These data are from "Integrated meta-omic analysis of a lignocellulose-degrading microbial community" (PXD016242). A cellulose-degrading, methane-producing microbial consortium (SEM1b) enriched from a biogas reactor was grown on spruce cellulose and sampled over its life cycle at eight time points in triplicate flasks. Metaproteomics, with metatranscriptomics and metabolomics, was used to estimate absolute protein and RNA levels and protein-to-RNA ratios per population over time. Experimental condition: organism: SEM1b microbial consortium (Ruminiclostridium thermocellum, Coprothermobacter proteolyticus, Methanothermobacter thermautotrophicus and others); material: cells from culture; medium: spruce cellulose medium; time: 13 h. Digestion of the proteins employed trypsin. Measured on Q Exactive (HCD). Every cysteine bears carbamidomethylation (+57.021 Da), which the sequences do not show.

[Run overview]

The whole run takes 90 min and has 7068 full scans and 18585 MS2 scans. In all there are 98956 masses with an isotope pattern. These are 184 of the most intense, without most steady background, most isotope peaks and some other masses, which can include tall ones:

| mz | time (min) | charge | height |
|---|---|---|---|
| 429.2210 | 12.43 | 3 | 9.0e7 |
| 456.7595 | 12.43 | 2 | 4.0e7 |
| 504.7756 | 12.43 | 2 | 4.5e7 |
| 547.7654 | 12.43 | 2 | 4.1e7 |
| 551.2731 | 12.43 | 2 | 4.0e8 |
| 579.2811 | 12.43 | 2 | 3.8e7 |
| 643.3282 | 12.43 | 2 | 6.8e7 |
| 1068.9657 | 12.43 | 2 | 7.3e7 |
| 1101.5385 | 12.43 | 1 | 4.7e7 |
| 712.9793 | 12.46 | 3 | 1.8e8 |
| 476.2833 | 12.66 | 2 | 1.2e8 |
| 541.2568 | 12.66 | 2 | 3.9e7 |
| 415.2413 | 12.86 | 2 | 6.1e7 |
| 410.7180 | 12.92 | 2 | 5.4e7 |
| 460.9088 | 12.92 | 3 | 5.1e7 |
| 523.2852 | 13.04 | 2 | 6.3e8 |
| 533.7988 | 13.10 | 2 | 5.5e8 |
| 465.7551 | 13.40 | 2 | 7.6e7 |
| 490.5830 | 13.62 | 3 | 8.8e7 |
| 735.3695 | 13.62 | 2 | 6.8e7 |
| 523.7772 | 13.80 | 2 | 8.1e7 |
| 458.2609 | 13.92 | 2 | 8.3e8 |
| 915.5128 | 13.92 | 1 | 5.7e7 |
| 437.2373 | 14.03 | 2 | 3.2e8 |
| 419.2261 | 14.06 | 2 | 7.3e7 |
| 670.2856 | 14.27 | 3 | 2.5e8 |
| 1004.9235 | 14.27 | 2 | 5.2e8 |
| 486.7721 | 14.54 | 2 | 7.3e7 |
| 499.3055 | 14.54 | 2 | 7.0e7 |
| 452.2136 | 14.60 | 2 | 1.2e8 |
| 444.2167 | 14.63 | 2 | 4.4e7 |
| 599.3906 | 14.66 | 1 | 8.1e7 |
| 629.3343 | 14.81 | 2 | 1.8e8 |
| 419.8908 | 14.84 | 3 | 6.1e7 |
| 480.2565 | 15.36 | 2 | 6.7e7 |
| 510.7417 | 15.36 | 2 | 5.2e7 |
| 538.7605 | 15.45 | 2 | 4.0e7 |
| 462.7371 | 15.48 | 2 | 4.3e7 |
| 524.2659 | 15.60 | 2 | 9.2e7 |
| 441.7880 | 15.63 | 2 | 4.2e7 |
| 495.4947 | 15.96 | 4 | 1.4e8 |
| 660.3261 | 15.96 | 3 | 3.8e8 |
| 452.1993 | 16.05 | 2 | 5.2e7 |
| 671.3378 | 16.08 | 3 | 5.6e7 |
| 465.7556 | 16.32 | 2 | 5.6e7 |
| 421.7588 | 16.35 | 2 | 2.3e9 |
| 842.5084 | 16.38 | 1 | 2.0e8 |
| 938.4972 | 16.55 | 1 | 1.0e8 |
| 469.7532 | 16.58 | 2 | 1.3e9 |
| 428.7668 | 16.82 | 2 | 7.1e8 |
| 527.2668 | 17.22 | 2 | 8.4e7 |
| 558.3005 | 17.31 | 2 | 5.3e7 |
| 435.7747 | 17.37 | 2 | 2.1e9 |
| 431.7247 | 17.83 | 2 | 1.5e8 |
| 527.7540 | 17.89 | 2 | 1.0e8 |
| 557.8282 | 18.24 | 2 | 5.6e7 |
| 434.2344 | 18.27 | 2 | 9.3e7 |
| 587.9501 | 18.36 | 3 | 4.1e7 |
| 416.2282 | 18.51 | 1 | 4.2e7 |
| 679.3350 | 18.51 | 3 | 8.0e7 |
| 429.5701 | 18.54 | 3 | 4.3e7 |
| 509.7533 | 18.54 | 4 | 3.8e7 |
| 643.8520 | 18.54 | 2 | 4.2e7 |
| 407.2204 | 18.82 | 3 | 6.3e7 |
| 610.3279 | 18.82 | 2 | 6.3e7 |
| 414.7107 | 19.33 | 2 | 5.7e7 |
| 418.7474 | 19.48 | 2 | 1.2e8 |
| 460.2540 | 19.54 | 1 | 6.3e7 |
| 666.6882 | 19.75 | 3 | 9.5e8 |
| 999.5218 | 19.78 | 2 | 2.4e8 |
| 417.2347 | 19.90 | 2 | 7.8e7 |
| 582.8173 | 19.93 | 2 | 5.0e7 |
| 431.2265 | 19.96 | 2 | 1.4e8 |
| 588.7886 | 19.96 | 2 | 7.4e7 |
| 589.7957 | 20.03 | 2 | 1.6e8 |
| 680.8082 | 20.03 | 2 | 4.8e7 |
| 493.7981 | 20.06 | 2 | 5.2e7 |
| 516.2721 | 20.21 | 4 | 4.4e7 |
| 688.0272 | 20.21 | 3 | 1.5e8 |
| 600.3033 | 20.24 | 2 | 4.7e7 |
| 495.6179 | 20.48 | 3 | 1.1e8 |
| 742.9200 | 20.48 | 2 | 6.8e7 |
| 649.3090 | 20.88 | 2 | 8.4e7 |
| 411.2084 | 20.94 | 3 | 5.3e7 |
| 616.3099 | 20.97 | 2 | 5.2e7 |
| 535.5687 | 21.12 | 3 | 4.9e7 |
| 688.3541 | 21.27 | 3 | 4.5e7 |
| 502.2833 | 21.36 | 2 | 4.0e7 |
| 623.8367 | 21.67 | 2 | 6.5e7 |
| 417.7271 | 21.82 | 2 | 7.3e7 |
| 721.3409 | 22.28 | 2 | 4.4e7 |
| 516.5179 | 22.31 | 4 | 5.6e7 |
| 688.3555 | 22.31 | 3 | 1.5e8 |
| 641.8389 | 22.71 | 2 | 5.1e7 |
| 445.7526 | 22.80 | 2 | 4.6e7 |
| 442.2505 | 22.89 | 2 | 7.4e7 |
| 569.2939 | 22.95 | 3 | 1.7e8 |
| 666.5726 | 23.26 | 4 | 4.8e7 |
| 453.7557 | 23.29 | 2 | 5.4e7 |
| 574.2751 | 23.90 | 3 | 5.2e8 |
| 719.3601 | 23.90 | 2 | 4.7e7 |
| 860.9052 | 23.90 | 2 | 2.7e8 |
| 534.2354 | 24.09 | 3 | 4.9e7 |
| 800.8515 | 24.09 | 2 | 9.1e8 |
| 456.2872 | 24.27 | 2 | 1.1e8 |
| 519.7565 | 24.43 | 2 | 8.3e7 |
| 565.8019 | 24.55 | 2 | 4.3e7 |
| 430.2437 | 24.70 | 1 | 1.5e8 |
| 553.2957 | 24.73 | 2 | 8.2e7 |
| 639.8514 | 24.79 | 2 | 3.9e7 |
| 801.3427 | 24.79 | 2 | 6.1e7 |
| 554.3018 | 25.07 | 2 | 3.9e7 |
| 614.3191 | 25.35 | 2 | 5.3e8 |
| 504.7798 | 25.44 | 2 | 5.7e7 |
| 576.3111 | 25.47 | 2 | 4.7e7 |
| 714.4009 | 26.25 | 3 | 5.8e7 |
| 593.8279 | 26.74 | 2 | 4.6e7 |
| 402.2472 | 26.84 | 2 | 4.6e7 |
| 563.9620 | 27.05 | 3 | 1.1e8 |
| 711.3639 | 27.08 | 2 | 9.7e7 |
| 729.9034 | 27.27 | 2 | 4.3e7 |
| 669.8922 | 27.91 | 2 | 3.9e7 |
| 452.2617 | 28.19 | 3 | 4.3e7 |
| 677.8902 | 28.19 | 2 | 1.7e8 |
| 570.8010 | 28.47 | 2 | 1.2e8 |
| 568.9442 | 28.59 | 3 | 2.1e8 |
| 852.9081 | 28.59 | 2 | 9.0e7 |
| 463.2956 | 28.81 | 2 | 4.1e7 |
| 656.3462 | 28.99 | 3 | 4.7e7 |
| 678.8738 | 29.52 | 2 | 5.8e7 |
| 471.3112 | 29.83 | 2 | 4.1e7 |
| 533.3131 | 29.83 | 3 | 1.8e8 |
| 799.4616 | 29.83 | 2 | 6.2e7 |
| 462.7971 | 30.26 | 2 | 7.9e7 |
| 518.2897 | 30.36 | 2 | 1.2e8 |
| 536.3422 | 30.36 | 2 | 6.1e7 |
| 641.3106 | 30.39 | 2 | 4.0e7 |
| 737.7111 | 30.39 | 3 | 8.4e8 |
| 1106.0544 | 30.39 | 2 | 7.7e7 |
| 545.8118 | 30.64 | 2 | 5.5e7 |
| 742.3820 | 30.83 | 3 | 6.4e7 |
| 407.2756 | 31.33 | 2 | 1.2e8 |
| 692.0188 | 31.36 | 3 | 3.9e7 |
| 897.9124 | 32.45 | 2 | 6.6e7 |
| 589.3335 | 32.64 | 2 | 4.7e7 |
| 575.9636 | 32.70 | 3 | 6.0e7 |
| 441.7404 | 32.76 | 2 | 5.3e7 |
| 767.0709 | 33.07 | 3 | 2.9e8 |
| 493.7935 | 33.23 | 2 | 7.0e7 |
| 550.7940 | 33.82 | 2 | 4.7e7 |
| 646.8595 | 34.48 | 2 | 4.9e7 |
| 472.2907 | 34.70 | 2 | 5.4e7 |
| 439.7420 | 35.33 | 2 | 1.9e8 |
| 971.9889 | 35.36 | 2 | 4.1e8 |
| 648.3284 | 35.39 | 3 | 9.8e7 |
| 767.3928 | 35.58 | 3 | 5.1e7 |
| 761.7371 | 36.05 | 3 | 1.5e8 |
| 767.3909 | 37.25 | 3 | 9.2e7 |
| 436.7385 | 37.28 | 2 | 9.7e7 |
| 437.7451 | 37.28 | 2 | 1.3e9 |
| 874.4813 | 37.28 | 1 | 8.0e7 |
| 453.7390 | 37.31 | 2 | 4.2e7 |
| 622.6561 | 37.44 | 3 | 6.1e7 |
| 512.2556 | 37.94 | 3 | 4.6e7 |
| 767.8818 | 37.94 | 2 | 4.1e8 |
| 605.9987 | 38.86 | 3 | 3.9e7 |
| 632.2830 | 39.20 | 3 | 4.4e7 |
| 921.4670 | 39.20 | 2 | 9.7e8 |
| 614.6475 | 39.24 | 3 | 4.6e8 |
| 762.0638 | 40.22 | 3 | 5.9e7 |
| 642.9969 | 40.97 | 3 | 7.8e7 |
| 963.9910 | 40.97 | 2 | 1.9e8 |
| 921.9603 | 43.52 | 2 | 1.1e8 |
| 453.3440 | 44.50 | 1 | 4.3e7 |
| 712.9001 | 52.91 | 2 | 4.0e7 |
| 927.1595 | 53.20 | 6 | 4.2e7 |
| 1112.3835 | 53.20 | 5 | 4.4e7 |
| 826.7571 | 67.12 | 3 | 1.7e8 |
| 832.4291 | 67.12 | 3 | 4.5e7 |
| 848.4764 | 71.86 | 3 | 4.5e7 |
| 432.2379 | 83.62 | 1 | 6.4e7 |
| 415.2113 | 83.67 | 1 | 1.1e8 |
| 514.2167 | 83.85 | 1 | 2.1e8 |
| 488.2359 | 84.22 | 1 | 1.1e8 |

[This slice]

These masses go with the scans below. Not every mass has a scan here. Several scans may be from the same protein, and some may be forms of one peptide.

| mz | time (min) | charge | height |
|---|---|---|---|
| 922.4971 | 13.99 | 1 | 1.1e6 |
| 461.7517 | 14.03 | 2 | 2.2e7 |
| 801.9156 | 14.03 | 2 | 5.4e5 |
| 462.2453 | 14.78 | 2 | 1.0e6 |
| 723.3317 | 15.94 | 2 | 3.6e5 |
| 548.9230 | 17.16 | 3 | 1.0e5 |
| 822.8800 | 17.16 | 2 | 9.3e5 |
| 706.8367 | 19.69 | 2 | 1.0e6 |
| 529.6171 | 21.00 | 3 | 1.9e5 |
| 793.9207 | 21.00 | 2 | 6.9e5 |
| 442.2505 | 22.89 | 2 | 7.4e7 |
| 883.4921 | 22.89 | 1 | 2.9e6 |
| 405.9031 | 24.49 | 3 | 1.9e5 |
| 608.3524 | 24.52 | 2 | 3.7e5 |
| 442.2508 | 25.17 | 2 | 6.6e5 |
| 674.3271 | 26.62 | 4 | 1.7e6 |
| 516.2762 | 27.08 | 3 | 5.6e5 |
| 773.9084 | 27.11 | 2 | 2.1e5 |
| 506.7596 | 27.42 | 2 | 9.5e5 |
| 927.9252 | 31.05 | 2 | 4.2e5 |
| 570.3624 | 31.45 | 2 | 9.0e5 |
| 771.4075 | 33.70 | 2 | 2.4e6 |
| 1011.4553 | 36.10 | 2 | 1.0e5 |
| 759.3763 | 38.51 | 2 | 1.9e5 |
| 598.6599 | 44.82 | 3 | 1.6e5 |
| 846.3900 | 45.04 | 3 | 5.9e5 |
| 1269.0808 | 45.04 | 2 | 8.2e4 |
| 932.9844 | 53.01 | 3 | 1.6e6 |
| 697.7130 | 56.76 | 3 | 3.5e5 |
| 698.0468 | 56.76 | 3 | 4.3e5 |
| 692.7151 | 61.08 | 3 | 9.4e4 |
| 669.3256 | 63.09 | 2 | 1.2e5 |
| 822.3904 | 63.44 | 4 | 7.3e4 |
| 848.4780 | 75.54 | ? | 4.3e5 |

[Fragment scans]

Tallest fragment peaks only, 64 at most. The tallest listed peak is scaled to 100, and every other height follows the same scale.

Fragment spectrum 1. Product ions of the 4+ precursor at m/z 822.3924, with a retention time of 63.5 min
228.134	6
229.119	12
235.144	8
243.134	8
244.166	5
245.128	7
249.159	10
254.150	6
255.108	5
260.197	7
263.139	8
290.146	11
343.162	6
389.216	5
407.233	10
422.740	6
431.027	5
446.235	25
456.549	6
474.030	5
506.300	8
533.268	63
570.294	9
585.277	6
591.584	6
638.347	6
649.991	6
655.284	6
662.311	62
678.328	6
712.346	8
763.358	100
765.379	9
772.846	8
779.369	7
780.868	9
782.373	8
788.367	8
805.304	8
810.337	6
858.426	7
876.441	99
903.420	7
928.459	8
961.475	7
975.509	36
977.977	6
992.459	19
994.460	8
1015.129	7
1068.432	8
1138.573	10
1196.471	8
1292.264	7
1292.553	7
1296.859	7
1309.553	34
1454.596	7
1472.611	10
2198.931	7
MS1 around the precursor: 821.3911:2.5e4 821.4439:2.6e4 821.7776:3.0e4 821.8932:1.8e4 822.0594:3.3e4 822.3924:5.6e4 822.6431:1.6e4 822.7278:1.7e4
Explained peaks: none
Rank 1: unassigned

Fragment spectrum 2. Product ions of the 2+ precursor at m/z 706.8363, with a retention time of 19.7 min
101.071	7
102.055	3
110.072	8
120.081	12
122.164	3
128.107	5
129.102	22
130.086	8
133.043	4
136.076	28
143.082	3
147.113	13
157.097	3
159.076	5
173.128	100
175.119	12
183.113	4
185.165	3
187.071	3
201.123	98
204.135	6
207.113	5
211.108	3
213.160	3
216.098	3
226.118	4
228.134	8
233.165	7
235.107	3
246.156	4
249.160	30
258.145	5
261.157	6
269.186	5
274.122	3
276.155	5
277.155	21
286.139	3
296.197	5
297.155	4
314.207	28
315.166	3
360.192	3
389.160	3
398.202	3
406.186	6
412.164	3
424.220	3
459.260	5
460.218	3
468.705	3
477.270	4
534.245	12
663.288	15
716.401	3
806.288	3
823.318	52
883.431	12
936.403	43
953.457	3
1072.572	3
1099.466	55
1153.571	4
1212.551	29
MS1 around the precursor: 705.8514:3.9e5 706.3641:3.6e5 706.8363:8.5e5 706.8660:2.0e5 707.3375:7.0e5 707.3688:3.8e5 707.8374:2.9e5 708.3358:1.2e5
Explained peaks:
173.128	a2
201.123	b2
1099.466	y8
823.318	y6
936.403	y7
249.160	int IY-CO
1212.551	y9
136.076	Imm-Y
314.207	b3
277.155	int IY
663.288	y5
175.119	y1
534.245	y4
101.071	Imm-Q
406.186	y3
459.260	b4-H2O
296.197	b3-H2O
183.113	b2-H2O
246.156	y2
477.270	b4
133.043	Imm-C(cam)
468.705	y7^2
102.055	Imm-E
185.165	int VI-CO
213.160	int VI
412.164	y6^2
274.122	int LC
389.160	y3-NH3
806.288	y6-NH3
Rank 1: TVIYLCEQCAR (prob. 0.99)

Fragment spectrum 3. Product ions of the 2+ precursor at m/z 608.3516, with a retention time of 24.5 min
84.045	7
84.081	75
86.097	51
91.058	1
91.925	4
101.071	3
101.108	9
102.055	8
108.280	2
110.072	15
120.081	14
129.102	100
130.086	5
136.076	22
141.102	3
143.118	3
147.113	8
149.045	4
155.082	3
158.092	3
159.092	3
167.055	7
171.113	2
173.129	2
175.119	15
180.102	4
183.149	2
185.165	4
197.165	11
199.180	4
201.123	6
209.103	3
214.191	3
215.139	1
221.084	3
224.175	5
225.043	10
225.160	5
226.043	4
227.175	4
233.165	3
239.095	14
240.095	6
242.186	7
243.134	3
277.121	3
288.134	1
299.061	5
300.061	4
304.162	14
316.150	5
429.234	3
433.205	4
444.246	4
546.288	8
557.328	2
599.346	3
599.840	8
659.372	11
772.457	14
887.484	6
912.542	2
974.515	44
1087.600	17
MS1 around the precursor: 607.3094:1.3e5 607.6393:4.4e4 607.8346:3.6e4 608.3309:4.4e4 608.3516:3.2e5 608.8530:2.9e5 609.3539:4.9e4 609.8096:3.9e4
Explained peaks:
84.081	Imm-K-NH3
86.097	Imm-L/I
974.515	y8
1087.600	y9
175.119	y1
304.162	y2
772.457	y6
659.372	y5
101.108	a1
102.055	Imm-E
546.288	y4
599.840	parent-NH3^2
84.045	Imm-E-H2O
242.186	b2
887.484	y7
225.160	b2-NH3
224.175	b2-H2O
316.150	int LSD
433.205	y3
444.246	b4
599.346	parent-H2O^2
214.191	a2
158.092	y1-NH3
429.234	int LSDL
912.542	b8
557.328	b5
Rank 1: KLSDLLLEER (prob. 0.99)

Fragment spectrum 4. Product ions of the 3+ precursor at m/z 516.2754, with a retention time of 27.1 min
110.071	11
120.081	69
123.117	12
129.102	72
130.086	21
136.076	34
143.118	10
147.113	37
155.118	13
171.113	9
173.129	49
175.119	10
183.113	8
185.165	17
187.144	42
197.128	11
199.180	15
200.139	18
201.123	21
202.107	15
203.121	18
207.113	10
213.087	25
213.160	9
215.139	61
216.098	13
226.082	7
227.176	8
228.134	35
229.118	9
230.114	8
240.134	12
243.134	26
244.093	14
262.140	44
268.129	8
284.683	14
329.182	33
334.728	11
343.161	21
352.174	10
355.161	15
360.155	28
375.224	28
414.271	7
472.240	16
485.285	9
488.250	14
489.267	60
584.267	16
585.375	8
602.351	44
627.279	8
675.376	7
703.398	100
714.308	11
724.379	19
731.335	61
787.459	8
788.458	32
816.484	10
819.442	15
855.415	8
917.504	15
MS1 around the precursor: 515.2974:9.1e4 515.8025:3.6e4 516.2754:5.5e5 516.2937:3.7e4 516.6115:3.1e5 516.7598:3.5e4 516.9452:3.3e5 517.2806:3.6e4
Explained peaks:
703.398	y6
129.102	y1-H2O
120.081	Imm-F
731.335	b6
489.267	y4
262.140	y2
602.351	y5
147.113	y1
329.182	int TIN
360.155	int PDF
375.224	y3
130.086	y1-NH3
343.161	int NLD
584.267	b5
472.240	y4-NH3
355.161	b3-NH3
244.093	b2
488.250	int KPDF
216.098	a2
714.308	b6-NH3
816.484	y7
226.082	b2-H2O
Rank 1: NEKPDFLTINLDK (prob. 0.99)

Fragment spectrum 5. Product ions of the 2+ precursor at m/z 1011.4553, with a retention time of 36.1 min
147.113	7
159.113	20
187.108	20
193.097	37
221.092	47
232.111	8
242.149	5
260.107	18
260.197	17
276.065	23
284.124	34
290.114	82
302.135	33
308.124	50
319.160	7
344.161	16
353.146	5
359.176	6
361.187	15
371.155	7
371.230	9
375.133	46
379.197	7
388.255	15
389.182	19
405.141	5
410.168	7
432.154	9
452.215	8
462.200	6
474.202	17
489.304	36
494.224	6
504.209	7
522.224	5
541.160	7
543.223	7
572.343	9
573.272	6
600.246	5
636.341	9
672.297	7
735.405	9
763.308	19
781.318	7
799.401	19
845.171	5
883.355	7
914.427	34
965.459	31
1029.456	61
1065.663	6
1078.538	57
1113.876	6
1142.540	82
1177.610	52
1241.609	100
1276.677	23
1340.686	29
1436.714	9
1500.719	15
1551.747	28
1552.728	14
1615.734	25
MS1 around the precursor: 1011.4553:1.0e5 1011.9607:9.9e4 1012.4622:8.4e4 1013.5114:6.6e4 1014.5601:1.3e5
Explained peaks:
1241.609	y10
1142.540	y9
290.114	b3-H2O
1029.456	y8
1078.538	y9-CH4SO
1177.610	y10-CH4SO
308.124	b3
221.092	b2
375.133	int VDC
193.097	a2
489.304	y4
914.427	y7
284.124	int SVD-H2O
302.135	int SVD
965.459	y8-CH4SO
1340.686	y11
1615.734	y13
276.065	int DC
1276.677	y11-CH4SO
187.108	int SV
159.113	int SV-CO
763.308	b7-H2O
799.401	y6
389.182	b4-H2O
260.107	int CV
474.202	int VDCV
260.197	y2
388.255	y3
1500.719	y12
371.230	y3-NH3
735.405	y6-CH4SO
1436.714	y12-CH4SO
636.341	y5
572.343	y5-CH4SO
232.111	int CV-CO
147.113	y1
781.318	b7
541.160	int DDYM(ox)
504.209	b5-H2O
359.176	int CVV
494.224	a5
522.224	b5
242.149	int QL
Rank 1: GYSVDCVVIDDYM(ox)TQLK (prob. 0.90)

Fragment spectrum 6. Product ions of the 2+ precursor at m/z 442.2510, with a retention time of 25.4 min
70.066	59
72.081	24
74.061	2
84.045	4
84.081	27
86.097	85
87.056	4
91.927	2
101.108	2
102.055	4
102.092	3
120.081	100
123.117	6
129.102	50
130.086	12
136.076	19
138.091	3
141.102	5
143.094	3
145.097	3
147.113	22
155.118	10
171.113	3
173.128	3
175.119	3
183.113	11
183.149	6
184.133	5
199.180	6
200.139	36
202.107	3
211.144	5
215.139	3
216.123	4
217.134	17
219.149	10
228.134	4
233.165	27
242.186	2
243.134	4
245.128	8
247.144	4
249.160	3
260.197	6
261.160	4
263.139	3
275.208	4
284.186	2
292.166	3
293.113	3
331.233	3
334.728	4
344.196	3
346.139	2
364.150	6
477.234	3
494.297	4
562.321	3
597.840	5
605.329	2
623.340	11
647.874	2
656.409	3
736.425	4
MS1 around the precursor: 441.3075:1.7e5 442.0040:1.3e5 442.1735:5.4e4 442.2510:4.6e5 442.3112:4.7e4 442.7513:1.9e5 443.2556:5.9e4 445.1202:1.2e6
Explained peaks:
120.081	Imm-F
86.097	Imm-L/I
129.102	y1-H2O
84.081	Imm-K-NH3
233.165	a2
147.113	y1
136.076	Imm-Y
130.086	y1-NH3
623.340	y5
364.150	int EYA
260.197	y2
261.160	b2
494.297	y4
102.055	Imm-E
736.425	y6
243.134	int LE
84.045	Imm-E-H2O
477.234	int LEYA
331.233	y3
215.139	int LE-CO
293.113	int EY
101.108	Imm-K
242.186	y2-H2O
346.139	int EYA-H2O
605.329	y5-H2O
Rank 1: FLEYAIK (prob. 0.99)

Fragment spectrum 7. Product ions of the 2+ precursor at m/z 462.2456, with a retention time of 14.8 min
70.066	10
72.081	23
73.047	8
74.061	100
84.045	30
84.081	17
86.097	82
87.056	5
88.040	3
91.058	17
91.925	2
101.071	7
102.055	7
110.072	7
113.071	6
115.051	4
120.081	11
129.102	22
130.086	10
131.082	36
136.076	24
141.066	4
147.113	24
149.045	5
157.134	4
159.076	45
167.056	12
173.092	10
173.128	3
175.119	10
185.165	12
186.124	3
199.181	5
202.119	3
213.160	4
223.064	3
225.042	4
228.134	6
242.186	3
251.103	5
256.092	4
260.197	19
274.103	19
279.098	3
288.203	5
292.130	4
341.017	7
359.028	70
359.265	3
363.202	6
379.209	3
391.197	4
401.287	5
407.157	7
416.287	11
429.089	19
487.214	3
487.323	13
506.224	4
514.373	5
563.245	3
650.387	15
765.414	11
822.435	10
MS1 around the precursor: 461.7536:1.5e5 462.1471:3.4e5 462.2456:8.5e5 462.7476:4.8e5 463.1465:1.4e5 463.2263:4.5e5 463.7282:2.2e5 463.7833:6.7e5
Explained peaks:
74.061	a1
86.097	Imm-L/I
159.076	b2
131.082	a2
136.076	Imm-Y
147.113	y1
72.081	Imm-V
129.102	y1-H2O
274.103	b3
260.197	y2
84.081	Imm-K-NH3
650.387	y6
487.323	y5
185.165	int VI-CO
765.414	y7
416.287	y4
130.086	y1-NH3
822.435	y8
407.157	int GN(deam)YA
228.134	int AGV
251.103	int N(deam)Y-CO
256.092	b3-H2O
391.197	int YAGV
213.160	int VI
292.130	int YAG
141.066	b2-H2O
242.186	y2-H2O
279.098	int N(deam)Y
359.265	y3
Rank 1: TGN(deam)YAGVIK (prob. 0.99)

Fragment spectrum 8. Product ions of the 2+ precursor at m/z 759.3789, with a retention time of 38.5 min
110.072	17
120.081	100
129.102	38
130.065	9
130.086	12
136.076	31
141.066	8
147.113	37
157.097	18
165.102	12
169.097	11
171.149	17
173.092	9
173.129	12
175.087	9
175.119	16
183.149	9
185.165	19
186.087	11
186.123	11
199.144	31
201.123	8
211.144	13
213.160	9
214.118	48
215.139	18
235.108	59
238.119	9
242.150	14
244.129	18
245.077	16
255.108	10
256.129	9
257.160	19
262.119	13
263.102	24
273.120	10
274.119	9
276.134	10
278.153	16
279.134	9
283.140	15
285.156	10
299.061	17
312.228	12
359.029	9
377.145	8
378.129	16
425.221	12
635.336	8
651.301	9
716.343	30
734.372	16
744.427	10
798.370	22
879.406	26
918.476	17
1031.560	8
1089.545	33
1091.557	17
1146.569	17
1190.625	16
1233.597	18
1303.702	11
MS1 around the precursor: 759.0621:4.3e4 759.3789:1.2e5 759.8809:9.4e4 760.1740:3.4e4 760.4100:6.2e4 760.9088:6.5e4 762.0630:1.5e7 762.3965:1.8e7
Explained peaks:
120.081	Imm-F
235.108	int SF
214.118	b3
129.102	a2
147.113	y1
1089.545	y9
136.076	Imm-Y
716.343	y6
879.406	y7
257.160	a4
157.097	b2
1233.597	y11
1146.569	y10
278.153	y2
211.144	int PL
130.086	y1-NH3
425.221	y3
186.123	a3
186.087	int GGA
273.120	int GGAS
285.156	b4
183.149	int PL-CO
Rank 1: VGGASGPLYGSFFMK (prob. 0.99)

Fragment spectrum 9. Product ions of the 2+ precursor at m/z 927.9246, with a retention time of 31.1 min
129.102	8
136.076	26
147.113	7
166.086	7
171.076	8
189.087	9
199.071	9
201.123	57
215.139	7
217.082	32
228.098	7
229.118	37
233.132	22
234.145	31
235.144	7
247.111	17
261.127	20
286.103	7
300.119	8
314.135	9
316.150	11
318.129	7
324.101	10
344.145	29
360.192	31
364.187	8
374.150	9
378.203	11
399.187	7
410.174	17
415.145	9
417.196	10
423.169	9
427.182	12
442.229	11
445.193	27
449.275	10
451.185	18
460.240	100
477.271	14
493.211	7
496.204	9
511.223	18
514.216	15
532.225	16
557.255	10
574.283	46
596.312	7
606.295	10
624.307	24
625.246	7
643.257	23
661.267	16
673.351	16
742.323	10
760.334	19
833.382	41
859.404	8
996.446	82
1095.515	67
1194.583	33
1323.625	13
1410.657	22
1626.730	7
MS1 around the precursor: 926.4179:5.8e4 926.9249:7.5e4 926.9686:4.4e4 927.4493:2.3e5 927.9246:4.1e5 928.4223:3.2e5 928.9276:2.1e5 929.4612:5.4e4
Explained peaks:
460.240	y4
996.446	y8
1095.515	y9
201.123	a2
574.283	y5
833.382	y7
229.118	b2
1194.583	y10
217.082	int DT
234.145	y2
344.145	b3
445.193	b4
136.076	Imm-Y
643.257	b6-H2O
1410.657	y12
760.334	b7
532.225	b5
673.351	y6
661.267	b6
514.216	b5-H2O
1323.625	y11
427.182	b4-H2O
442.229	y4-H2O
316.150	a3
742.323	b7-H2O
557.255	y5-NH3
324.101	int YC
417.196	a4
199.071	int DT-H2O
423.169	int VYC
189.087	int TS
374.150	int CVN
314.135	int PES
129.102	y1-H2O
300.119	int TSE-H2O
859.404	b8
171.076	int TS-H2O
1626.730	y14
318.129	int TSE
147.113	y1
Rank 1: DLDTSEVVYCVNPESK (prob. 0.99)

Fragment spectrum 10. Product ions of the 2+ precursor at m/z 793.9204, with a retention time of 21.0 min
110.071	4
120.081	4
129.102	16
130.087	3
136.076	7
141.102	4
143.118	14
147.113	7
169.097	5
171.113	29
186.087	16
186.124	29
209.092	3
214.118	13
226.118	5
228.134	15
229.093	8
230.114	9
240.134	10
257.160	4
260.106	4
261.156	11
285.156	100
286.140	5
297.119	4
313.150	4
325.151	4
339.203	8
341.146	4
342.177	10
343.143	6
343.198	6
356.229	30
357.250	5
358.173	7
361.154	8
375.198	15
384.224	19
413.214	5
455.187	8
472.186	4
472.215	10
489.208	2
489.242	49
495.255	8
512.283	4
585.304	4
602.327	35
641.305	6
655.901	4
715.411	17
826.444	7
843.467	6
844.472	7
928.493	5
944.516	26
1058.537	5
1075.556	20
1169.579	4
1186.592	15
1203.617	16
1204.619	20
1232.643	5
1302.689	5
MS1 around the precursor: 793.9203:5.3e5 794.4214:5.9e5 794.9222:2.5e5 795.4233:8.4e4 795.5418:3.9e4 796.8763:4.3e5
Explained peaks:
285.156	b3
489.242	y4
602.327	y5
356.229	a4
171.113	b2
186.124	int NV-CO
944.516	y8
1075.556	y9
1204.619	y10 isotope
384.224	b4
715.411	y6
1203.617	y10
186.087	int AN
129.102	y1-H2O
1186.592	y10-NH3
375.198	y3
228.134	int VQ
143.118	a2
214.118	int NV
261.156	y2
342.177	int NVQ
472.215	y4-NH3
230.114	int TQ
361.154	int QMT
229.093	int NN
495.255	b5-NH3
147.113	y1
826.444	y7-NH3
358.173	y3-NH3
343.198	int TQI
843.467	y7
343.143	int QMT-H2O
1058.537	y9-NH3
413.214	int ANVQ
1302.689	y11
512.283	b5
257.160	a3
585.304	y5-NH3
260.106	int QM
130.087	y1-NH3
Rank 1: VANVQMTQIINNNK (prob. 0.99)

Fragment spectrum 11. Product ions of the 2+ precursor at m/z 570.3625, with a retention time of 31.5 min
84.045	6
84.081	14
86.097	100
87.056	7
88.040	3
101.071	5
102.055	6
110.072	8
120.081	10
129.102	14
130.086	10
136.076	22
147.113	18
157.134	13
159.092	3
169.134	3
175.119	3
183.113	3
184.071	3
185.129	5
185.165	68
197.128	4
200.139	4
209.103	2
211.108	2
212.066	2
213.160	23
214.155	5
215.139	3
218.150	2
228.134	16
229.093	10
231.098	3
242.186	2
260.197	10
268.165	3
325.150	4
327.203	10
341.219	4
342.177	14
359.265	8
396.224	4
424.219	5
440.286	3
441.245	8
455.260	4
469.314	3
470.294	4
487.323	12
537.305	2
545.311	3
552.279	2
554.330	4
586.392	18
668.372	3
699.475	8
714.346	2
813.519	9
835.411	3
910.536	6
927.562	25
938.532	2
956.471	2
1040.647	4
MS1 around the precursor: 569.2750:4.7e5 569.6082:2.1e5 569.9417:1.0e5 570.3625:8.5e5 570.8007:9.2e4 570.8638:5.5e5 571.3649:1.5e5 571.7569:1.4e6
Explained peaks:
86.097	Imm-L/I
185.165	a2
927.562	y8
213.160	b2
147.113	y1
586.392	y5
228.134	int LN
129.102	y1-H2O
342.177	int LNN
84.081	Imm-K-NH3
487.323	y4
229.093	int NN
260.197	y2
327.203	b3
130.086	y1-NH3
813.519	y7
359.265	y3
441.245	b4
699.475	y6
87.056	Imm-N
910.536	y8-NH3
84.045	Imm-Q-NH3
101.071	Imm-Q
424.219	b4-NH3
554.330	b5
341.219	int LVQ
200.139	int LN-CO
470.294	y4-NH3
455.260	int LNNL
1040.647	y9
469.314	y4-H2O
440.286	int LVQV
537.305	b5-NH3
242.186	y2-H2O
Rank 1: VLNNLVQVLK (prob. 0.99)

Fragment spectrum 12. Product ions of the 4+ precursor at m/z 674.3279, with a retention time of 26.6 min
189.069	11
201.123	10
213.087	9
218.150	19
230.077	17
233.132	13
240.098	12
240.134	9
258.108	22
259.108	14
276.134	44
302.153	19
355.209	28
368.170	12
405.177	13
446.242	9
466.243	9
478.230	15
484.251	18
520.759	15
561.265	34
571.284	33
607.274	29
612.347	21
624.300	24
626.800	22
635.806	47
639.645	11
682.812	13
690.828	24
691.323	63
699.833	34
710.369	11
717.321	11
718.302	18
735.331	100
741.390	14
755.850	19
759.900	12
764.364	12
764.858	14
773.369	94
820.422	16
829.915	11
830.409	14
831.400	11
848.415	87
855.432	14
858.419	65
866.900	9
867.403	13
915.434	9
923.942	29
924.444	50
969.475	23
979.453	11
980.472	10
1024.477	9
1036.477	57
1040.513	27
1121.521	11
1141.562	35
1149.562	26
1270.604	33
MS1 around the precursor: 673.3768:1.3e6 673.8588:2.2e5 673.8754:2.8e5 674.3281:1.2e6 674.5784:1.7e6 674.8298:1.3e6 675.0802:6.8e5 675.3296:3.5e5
Explained peaks: none
Rank 1: unidentified

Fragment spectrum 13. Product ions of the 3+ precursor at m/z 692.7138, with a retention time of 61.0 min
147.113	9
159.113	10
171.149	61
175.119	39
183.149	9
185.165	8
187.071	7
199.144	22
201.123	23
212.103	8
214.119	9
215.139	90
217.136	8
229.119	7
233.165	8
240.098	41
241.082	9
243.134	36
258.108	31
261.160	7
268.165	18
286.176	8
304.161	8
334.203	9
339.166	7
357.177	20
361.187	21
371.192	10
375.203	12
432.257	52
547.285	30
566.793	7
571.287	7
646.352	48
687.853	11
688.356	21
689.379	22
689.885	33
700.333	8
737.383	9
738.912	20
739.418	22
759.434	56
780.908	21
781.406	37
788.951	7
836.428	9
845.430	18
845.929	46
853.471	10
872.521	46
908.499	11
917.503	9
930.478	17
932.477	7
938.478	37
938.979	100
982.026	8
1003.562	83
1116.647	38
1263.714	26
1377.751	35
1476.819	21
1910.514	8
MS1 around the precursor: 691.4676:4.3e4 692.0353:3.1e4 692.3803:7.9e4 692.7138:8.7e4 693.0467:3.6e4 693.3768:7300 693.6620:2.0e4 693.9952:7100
Explained peaks:
215.139	a2
1003.562	y8
171.149	int VV-CO
759.434	y6
432.257	y3
646.352	y5
872.521	y7
240.098	int EQ-H2O
175.119	y1
1116.647	y9
243.134	b2
1377.751	y11
689.885	y11^2 isotope
258.108	int EQ
547.285	y4
1263.714	y10
201.123	int EV-CO
689.379	y11^2
739.418	y12^2 isotope
199.144	int VV
1476.819	y12
361.187	int VNF
357.177	int QEV
738.912	y12^2
375.203	int NFL
908.499	y15-NH3^2
371.192	b3
214.119	int VN
304.161	y2
233.165	int FL-CO
261.160	int FL
229.119	int EV
339.166	int QEV-H2O
Rank 1: IEQEVVNFLMLLVDKER selected as M+1 (prob. 0.99)

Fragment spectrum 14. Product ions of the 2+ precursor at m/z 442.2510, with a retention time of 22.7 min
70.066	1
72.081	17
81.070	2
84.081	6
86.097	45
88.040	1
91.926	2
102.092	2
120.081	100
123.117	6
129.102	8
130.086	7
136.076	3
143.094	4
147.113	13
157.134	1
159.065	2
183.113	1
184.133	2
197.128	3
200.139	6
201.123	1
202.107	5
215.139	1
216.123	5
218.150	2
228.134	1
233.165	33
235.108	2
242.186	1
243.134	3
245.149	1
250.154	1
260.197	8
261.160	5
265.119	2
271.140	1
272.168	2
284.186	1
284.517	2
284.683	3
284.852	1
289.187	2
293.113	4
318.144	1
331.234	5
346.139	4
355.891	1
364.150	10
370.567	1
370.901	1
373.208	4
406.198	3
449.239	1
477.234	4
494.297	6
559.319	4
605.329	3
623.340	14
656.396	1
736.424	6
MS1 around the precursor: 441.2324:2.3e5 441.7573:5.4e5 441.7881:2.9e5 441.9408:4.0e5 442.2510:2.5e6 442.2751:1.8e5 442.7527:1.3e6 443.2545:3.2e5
The same precursor as scan 6, but 3 min earlier. The peaks in common include that scan's b2, y1, y2, y3, y4, y5 and y6.
Explained peaks:
120.081	Imm-F
86.097	Imm-L/I
233.165	a2
623.340	y5
147.113	y1
364.150	int EYA
129.102	y1-H2O
260.197	y2
130.086	y1-NH3
494.297	y4
84.081	Imm-K-NH3
736.424	y6
331.234	y3
261.160	b2
477.234	int LEYA
293.113	int EY
346.139	int EYA-H2O
605.329	y5-H2O
136.076	Imm-Y
406.198	int LEY
243.134	int LE
235.108	int YA
265.119	int EY-CO
242.186	y2-H2O
215.139	int LE-CO
Rank 1: FLEYAIK (prob. 0.99)

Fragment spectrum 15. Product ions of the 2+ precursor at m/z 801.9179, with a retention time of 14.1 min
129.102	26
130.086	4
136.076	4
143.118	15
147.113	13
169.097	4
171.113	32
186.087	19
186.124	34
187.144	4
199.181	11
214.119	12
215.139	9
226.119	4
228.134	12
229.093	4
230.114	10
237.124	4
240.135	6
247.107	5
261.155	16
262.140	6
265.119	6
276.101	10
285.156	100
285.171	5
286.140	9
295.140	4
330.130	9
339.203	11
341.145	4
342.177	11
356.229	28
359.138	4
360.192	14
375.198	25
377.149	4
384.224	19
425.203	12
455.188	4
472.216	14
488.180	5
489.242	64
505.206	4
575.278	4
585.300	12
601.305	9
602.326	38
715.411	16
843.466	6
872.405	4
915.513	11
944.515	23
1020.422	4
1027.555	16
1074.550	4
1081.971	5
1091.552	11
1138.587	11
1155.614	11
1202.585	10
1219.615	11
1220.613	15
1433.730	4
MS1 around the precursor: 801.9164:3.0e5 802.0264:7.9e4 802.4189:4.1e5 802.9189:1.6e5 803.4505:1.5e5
Relative to scan 10, this peptide measures about 16.00 Da heavier. The peaks in common include scan 10's y1, y2, y3, y4, y5, y6, y7 and y8. Shifted by that mass: scan 10's y9 to 1091.552, y10 to 1219.615.
Explained peaks:
285.156	b3
489.242	y4
602.326	y5
186.124	int NV-CO
171.113	b2
356.229	a4
129.102	y1-H2O
375.198	y3
944.515	y8
384.224	b4
186.087	int AN
261.155	y2
715.411	y6
1027.555	y9-CH4SO
143.118	a2
1220.613	y10 isotope
472.216	y4-NH3
147.113	y1
228.134	int VQ
214.119	int NV
585.300	y5-NH3
342.177	int NVQ
1155.614	y10-CH4SO
1219.615	y10
1091.552	y9
1202.585	y10-NH3
230.114	int TQ
276.101	int QM(ox)
601.305	y10-H2O^2
843.466	y7
377.149	int QM(ox)T
359.138	int QM(ox)T-H2O
130.086	y1-NH3
505.206	int QM(ox)TQ
229.093	int NN
Rank 1: VANVQM(ox)TQIINNNK (prob. 0.99)

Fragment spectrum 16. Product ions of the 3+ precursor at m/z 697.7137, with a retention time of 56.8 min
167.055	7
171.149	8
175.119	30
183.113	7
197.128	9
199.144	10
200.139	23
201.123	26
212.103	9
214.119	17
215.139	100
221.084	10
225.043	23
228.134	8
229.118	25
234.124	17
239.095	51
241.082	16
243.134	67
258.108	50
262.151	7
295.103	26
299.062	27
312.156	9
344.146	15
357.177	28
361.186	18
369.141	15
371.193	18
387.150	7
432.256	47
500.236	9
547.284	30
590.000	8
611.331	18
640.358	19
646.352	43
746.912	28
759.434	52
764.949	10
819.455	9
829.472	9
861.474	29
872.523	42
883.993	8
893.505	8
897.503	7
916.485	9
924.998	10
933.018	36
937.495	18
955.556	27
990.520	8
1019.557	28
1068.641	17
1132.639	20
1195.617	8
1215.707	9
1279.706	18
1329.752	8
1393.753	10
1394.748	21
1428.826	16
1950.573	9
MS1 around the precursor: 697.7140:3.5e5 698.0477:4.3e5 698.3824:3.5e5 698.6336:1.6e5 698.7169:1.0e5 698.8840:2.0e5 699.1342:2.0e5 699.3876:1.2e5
Explained peaks:
215.139	a2
243.134	b2
759.434	y6
258.108	int EQ
432.256	y3
646.352	y5
872.523	y7
175.119	y1
547.284	y4
746.912	y12^2
357.177	int QEV
1019.557	y8
955.556	y8-CH4SO
201.123	int EV-CO
229.118	int EV
1132.639	y9
640.358	y10^2
1279.706	y10
371.193	b3
361.186	int VNF
214.119	int VN
1068.641	y9-CH4SO
1428.826	y12-CH4SO
369.141	int EQE-H2O
1393.753	y11
924.998	y15^2
199.144	int VV
1215.707	y10-CH4SO
500.236	b4
916.485	y15-NH3^2
1329.752	y11-CH4SO
171.149	int VV-CO
387.150	int EQE
Rank 1: IEQEVVNFLM(ox)LLVDKER (prob. 0.99)

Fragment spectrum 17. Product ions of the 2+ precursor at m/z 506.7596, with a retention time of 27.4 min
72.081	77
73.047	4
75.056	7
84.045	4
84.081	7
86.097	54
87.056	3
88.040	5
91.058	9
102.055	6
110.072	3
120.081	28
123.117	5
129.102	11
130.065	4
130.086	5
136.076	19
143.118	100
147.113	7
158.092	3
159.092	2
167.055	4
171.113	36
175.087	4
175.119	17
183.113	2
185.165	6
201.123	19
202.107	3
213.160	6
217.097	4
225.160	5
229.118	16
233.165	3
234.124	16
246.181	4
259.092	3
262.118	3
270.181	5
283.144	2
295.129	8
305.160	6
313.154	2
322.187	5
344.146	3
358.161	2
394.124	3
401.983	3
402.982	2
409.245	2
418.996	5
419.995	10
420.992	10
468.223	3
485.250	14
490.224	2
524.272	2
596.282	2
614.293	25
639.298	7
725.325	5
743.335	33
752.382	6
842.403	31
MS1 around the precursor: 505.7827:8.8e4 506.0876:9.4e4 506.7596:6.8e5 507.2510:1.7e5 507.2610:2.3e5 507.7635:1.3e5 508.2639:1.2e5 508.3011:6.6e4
Explained peaks:
143.118	a2
72.081	Imm-V
86.097	Imm-L/I
171.113	b2
743.335	y5
842.403	y6
120.081	Imm-F
614.293	y4
201.123	int VE-CO
136.076	Imm-Y
175.119	y1
229.118	int VE
485.250	y3
102.055	Imm-E
213.160	int IV
185.165	int IV-CO
305.160	y2-NH3
725.325	y5-H2O
270.181	b3
322.187	y2
84.045	Imm-E-H2O
259.092	int EE
158.092	y1-NH3
468.223	y3-NH3
358.161	int VEE
596.282	y4-H2O
Rank 1: GIVEEYFR (prob. 0.99)

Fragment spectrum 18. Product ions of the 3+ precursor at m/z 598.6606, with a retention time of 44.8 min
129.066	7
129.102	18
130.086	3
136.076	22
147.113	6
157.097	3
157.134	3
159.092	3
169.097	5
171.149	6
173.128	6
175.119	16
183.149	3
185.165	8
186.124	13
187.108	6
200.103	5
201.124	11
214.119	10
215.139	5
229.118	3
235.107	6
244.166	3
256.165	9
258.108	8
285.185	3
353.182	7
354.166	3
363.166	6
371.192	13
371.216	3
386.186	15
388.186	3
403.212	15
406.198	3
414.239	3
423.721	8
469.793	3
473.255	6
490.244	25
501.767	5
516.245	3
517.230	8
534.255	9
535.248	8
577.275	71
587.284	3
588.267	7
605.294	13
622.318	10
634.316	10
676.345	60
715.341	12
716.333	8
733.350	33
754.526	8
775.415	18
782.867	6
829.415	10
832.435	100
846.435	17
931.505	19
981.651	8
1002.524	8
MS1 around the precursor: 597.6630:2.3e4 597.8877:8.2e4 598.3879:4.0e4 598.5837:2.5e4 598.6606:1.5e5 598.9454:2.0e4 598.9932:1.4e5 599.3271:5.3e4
Explained peaks: none
Rank 1: none found

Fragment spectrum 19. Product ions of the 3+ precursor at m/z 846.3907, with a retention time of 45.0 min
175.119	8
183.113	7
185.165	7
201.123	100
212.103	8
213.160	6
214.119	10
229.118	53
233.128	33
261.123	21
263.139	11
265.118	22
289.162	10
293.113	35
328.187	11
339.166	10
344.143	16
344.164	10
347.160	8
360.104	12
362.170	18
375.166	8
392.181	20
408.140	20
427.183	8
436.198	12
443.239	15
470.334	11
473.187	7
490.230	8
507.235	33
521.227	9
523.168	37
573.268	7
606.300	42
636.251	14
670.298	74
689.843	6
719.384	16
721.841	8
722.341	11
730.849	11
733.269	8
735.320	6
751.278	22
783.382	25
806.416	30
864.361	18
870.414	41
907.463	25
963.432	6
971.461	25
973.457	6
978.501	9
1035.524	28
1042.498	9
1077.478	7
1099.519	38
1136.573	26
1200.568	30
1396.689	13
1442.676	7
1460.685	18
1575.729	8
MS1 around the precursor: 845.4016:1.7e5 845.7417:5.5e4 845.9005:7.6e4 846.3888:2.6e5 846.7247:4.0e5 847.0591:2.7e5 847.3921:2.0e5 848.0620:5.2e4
Explained peaks:
201.123	a2
670.298	y5
229.118	b2
606.300	y5-CH4SO
870.414	y7
1099.519	y10
523.168	int YEDD
293.113	int YE
233.128	int PY-CO
507.235	y4
1200.568	y11
806.416	y7-CH4SO
1035.524	y10-CH4SO
1136.573	y11-CH4SO
971.461	y8
907.463	y8-CH4SO
783.382	y6
751.278	b6
265.118	int YT
261.123	int PY
408.140	int YED
392.181	b3
864.361	b7
362.170	int PYT
1460.685	y13
719.384	y6-CH4SO
344.143	int DDI
443.239	y4-CH4SO
636.251	b5
1396.689	y13-CH4SO
360.104	int EDD
436.198	y3
328.187	int DIV
722.341	y13-H2O^2 isotope
730.849	y13^2
214.119	int VN
289.162	y2
1042.498	y9
521.227	b4
978.501	y9-CH4SO
375.166	int NPY
721.841	y13-H2O^2
490.230	int PYTGA
733.269	b6-H2O
175.119	y1
212.103	int NP
1077.478	b9
185.165	int IV-CO
1442.676	y13-H2O
473.187	int EDDI
213.160	int IV
963.432	b8
Rank 1: DIYEDDIVNPYTGATSIYAM(ox)NR (prob. 0.99)

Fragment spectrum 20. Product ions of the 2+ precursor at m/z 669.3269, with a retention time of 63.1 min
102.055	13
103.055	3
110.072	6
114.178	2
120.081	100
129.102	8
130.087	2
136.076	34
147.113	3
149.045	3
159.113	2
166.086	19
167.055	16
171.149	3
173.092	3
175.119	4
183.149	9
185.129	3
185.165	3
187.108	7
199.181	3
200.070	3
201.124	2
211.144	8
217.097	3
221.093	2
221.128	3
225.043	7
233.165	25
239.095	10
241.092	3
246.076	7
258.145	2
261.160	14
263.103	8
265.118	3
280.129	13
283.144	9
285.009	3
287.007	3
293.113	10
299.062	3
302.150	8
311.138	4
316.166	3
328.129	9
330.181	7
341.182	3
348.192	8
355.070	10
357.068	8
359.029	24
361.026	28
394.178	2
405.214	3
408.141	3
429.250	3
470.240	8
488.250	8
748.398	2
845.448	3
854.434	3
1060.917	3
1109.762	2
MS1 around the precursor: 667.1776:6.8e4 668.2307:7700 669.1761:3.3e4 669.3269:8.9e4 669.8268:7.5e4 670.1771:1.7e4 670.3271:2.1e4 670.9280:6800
Explained peaks: none
Rank 1: no confident match

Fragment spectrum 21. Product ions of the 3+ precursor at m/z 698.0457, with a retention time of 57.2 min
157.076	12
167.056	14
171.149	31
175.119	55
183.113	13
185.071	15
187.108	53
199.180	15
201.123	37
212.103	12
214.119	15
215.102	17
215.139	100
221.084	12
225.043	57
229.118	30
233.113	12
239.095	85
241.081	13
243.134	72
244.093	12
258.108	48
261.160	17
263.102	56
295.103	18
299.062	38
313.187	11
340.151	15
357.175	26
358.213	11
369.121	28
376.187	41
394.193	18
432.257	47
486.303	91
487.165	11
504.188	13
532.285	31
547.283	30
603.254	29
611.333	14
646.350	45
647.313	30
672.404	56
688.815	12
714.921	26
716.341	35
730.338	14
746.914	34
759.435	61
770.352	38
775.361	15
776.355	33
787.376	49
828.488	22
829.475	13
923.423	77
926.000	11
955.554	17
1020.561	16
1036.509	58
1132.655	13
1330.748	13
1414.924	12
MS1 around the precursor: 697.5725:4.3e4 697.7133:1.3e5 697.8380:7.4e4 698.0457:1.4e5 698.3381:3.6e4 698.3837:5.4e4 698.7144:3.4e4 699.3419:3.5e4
Explained peaks:
215.139	a2
243.134	b2
759.435	y6
175.119	y1
432.257	y3
646.350	y5
746.914	y12^2
547.283	y4
357.175	int QEV
955.554	y8-CH4SO
313.187	int VVN
Rank 1: IEQEVVNFLM(ox)LLVDKER selected as M+1 (prob. 0.99)

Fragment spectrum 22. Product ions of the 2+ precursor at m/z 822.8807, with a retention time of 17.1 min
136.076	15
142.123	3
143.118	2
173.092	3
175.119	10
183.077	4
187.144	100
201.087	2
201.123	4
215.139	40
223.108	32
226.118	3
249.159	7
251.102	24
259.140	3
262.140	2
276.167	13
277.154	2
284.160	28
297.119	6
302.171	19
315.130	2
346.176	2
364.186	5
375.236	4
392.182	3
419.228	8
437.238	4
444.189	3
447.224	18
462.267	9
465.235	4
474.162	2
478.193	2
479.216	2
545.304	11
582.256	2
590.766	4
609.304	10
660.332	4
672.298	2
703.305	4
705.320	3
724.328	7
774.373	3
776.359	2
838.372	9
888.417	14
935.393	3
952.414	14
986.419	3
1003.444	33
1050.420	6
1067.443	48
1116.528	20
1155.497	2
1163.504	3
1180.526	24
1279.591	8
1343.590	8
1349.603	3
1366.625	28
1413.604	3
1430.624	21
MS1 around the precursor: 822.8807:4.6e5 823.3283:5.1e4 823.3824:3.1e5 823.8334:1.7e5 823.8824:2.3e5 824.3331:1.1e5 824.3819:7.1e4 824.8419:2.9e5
Explained peaks:
187.144	a2
1067.443	y9
215.139	b2
1003.444	y9-CH4SO
223.108	int SY-CO
284.160	b3-H2O
1366.625	y12-CH4SO
251.102	int SY
1180.526	y10
1430.624	y12
1116.528	y10-CH4SO
302.171	b3
447.224	b4-H2O
136.076	Imm-Y
888.417	y8-CH4SO
952.414	y8
276.167	y2
545.304	y5-CH4SO
175.119	y1
609.304	y5
462.267	y4
838.372	y7
1279.591	y11-CH4SO
1343.590	y11
249.159	int YI-CO
724.328	y6
1050.420	y9-NH3
364.186	int ISY
437.238	a4
375.236	y3
660.332	y6-CH4SO
465.235	b4
201.123	int IS
590.766	y10^2
774.373	y7-CH4SO
259.140	y2-NH3
392.182	int YID
1163.504	y10-NH3
1413.604	y12-NH3
935.393	y8-NH3
346.176	int ISY-H2O
277.154	int YI
672.298	y11^2
582.256	y10-NH3^2
479.216	int SYID
Rank 1: TISYIDNNDM(ox)SVTR (prob. 0.99)

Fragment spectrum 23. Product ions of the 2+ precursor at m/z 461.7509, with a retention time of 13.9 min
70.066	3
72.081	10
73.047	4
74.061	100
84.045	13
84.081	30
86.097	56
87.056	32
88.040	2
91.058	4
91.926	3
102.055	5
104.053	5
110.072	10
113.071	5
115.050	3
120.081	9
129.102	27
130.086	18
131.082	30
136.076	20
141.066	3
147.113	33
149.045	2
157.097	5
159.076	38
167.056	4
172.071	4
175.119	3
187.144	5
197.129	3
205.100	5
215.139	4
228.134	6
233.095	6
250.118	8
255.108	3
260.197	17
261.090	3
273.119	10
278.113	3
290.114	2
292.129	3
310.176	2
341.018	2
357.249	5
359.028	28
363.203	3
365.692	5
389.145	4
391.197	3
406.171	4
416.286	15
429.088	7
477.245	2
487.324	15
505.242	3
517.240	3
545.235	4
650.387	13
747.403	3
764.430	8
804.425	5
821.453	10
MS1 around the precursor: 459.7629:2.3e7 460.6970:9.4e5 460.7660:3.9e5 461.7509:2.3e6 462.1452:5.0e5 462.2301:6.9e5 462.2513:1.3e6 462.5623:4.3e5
Relative to scan 7, this peptide measures about 0.99 Da lighter. Recurring here: scan 7's b2, y1, y2, y4, y5 and y6. Shifted by that mass: scan 7's b3 to 273.119, y7 to 764.430, y8 to 821.453.
Explained peaks:
74.061	a1
86.097	Imm-L/I
159.076	b2
147.113	y1
87.056	Imm-N
84.081	Imm-K-NH3
131.082	a2
129.102	y1-H2O
136.076	Imm-Y
130.086	y1-NH3
260.197	y2
487.324	y5
416.286	y4
650.387	y6
72.081	Imm-V
821.453	y8
273.119	b3
764.430	y7
250.118	int NY-CO
228.134	int AGV
157.097	int GV
804.425	y8-NH3
172.071	int GN
406.171	int GNYA
278.113	int NY
747.403	y7-NH3
141.066	b2-H2O
255.108	b3-H2O
391.197	int YAGV
292.129	int YAG
Rank 1: TGNYAGVIK (prob. 0.90)

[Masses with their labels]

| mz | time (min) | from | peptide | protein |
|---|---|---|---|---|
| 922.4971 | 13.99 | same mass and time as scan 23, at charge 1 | TGNYAGVIK | Uncharacterized protein (A3DFM0) |
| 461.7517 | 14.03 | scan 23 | TGNYAGVIK | Uncharacterized protein (A3DFM0) |
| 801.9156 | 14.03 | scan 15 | VANVQM(ox)TQIINNNK | UvrB/UvrC protein (A3DGD3) |
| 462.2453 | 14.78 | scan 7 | TGN(deam)YAGVIK | Uncharacterized protein (A3DFM0) |
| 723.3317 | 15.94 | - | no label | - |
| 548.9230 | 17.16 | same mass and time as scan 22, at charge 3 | TISYIDNNDM(ox)SVTR | Uncharacterized protein (A3DFM0) |
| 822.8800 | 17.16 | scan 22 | TISYIDNNDM(ox)SVTR | Uncharacterized protein (A3DFM0) |
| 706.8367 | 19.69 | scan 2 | TVIYLCEQCAR | UvrB/UvrC protein (A3DGD3) |
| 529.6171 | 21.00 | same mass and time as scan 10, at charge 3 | VANVQMTQIINNNK | UvrB/UvrC protein (A3DGD3) |
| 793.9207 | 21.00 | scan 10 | VANVQMTQIINNNK | UvrB/UvrC protein (A3DGD3) |
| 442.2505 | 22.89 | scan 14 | FLEYAIK | Uncharacterized protein (A3DFM0) |
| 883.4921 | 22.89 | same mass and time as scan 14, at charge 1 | FLEYAIK | Uncharacterized protein (A3DFM0) |
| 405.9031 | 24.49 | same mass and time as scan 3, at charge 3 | KLSDLLLEER | Uncharacterized protein (A3DER5) |
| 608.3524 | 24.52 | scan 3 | KLSDLLLEER | Uncharacterized protein (A3DER5) |
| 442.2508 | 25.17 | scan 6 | FLEYAIK | Uncharacterized protein (A3DFM0) |
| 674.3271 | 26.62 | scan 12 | no label | - |
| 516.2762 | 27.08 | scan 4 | NEKPDFLTINLDK | Uncharacterized protein (A3DER5) |
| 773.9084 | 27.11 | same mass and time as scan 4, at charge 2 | NEKPDFLTINLDK | Uncharacterized protein (A3DER5) |
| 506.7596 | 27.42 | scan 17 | GIVEEYFR | atpH |
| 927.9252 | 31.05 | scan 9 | DLDTSEVVYCVNPESK | Uncharacterized protein (A3DFM0) |
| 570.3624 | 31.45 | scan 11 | VLNNLVQVLK | atpH |
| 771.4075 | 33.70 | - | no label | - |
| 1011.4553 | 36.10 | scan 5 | GYSVDCVVIDDYM(ox)TQLK | Uncharacterized protein (A3DFM0) |
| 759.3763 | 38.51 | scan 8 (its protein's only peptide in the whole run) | VGGASGPLYGSFFMK | dhaL (rests on one peptide) |
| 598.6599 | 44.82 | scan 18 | no label | - |
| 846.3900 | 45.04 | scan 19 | DIYEDDIVNPYTGATSIYAM(ox)NR | Uncharacterized protein (A3DFM0) |
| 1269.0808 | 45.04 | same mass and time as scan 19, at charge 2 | DIYEDDIVNPYTGATSIYAM(ox)NR | Uncharacterized protein (A3DFM0) |
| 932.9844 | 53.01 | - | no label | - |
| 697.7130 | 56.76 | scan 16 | IEQEVVNFLM(ox)LLVDKER | atpH |
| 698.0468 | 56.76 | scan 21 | IEQEVVNFLM(ox)LLVDKER selected as M+1 | atpH |
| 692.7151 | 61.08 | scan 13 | IEQEVVNFLMLLVDKER selected as M+1 | atpH |
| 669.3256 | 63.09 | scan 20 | no label | - |
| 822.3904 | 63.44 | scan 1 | no label | - |
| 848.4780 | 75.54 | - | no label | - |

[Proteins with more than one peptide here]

- Scans 2, 10 and 15: 2 peptides of UvrB/UvrC protein (Cthe_1791, A3DGD3, Acetivibrio thermocellus). These scans cover residues 10-34 of its 168 residues.
- Scans 3 and 4: 2 peptides of Uncharacterized protein (Cthe_1212, A3DER5, Acetivibrio thermocellus). These scans cover residues 168-180 and 204-213 of its 312 residues.
- Scans 5, 6, 7, 9, 14, 19, 22 and 23: 6 peptides of Uncharacterized protein (Cthe_1521, A3DFM0, Acetivibrio thermocellus). These scans cover residues 40-46, 56-64 and 68-136 of its 171 residues.
- Scans 11, 13, 16, 17 and 21: 3 peptides of ATP synthase subunit delta (atpH, A3DIM6, Acetivibrio thermocellus). These scans cover residues 25-34, 68-84 and 90-97 of its 178 residues.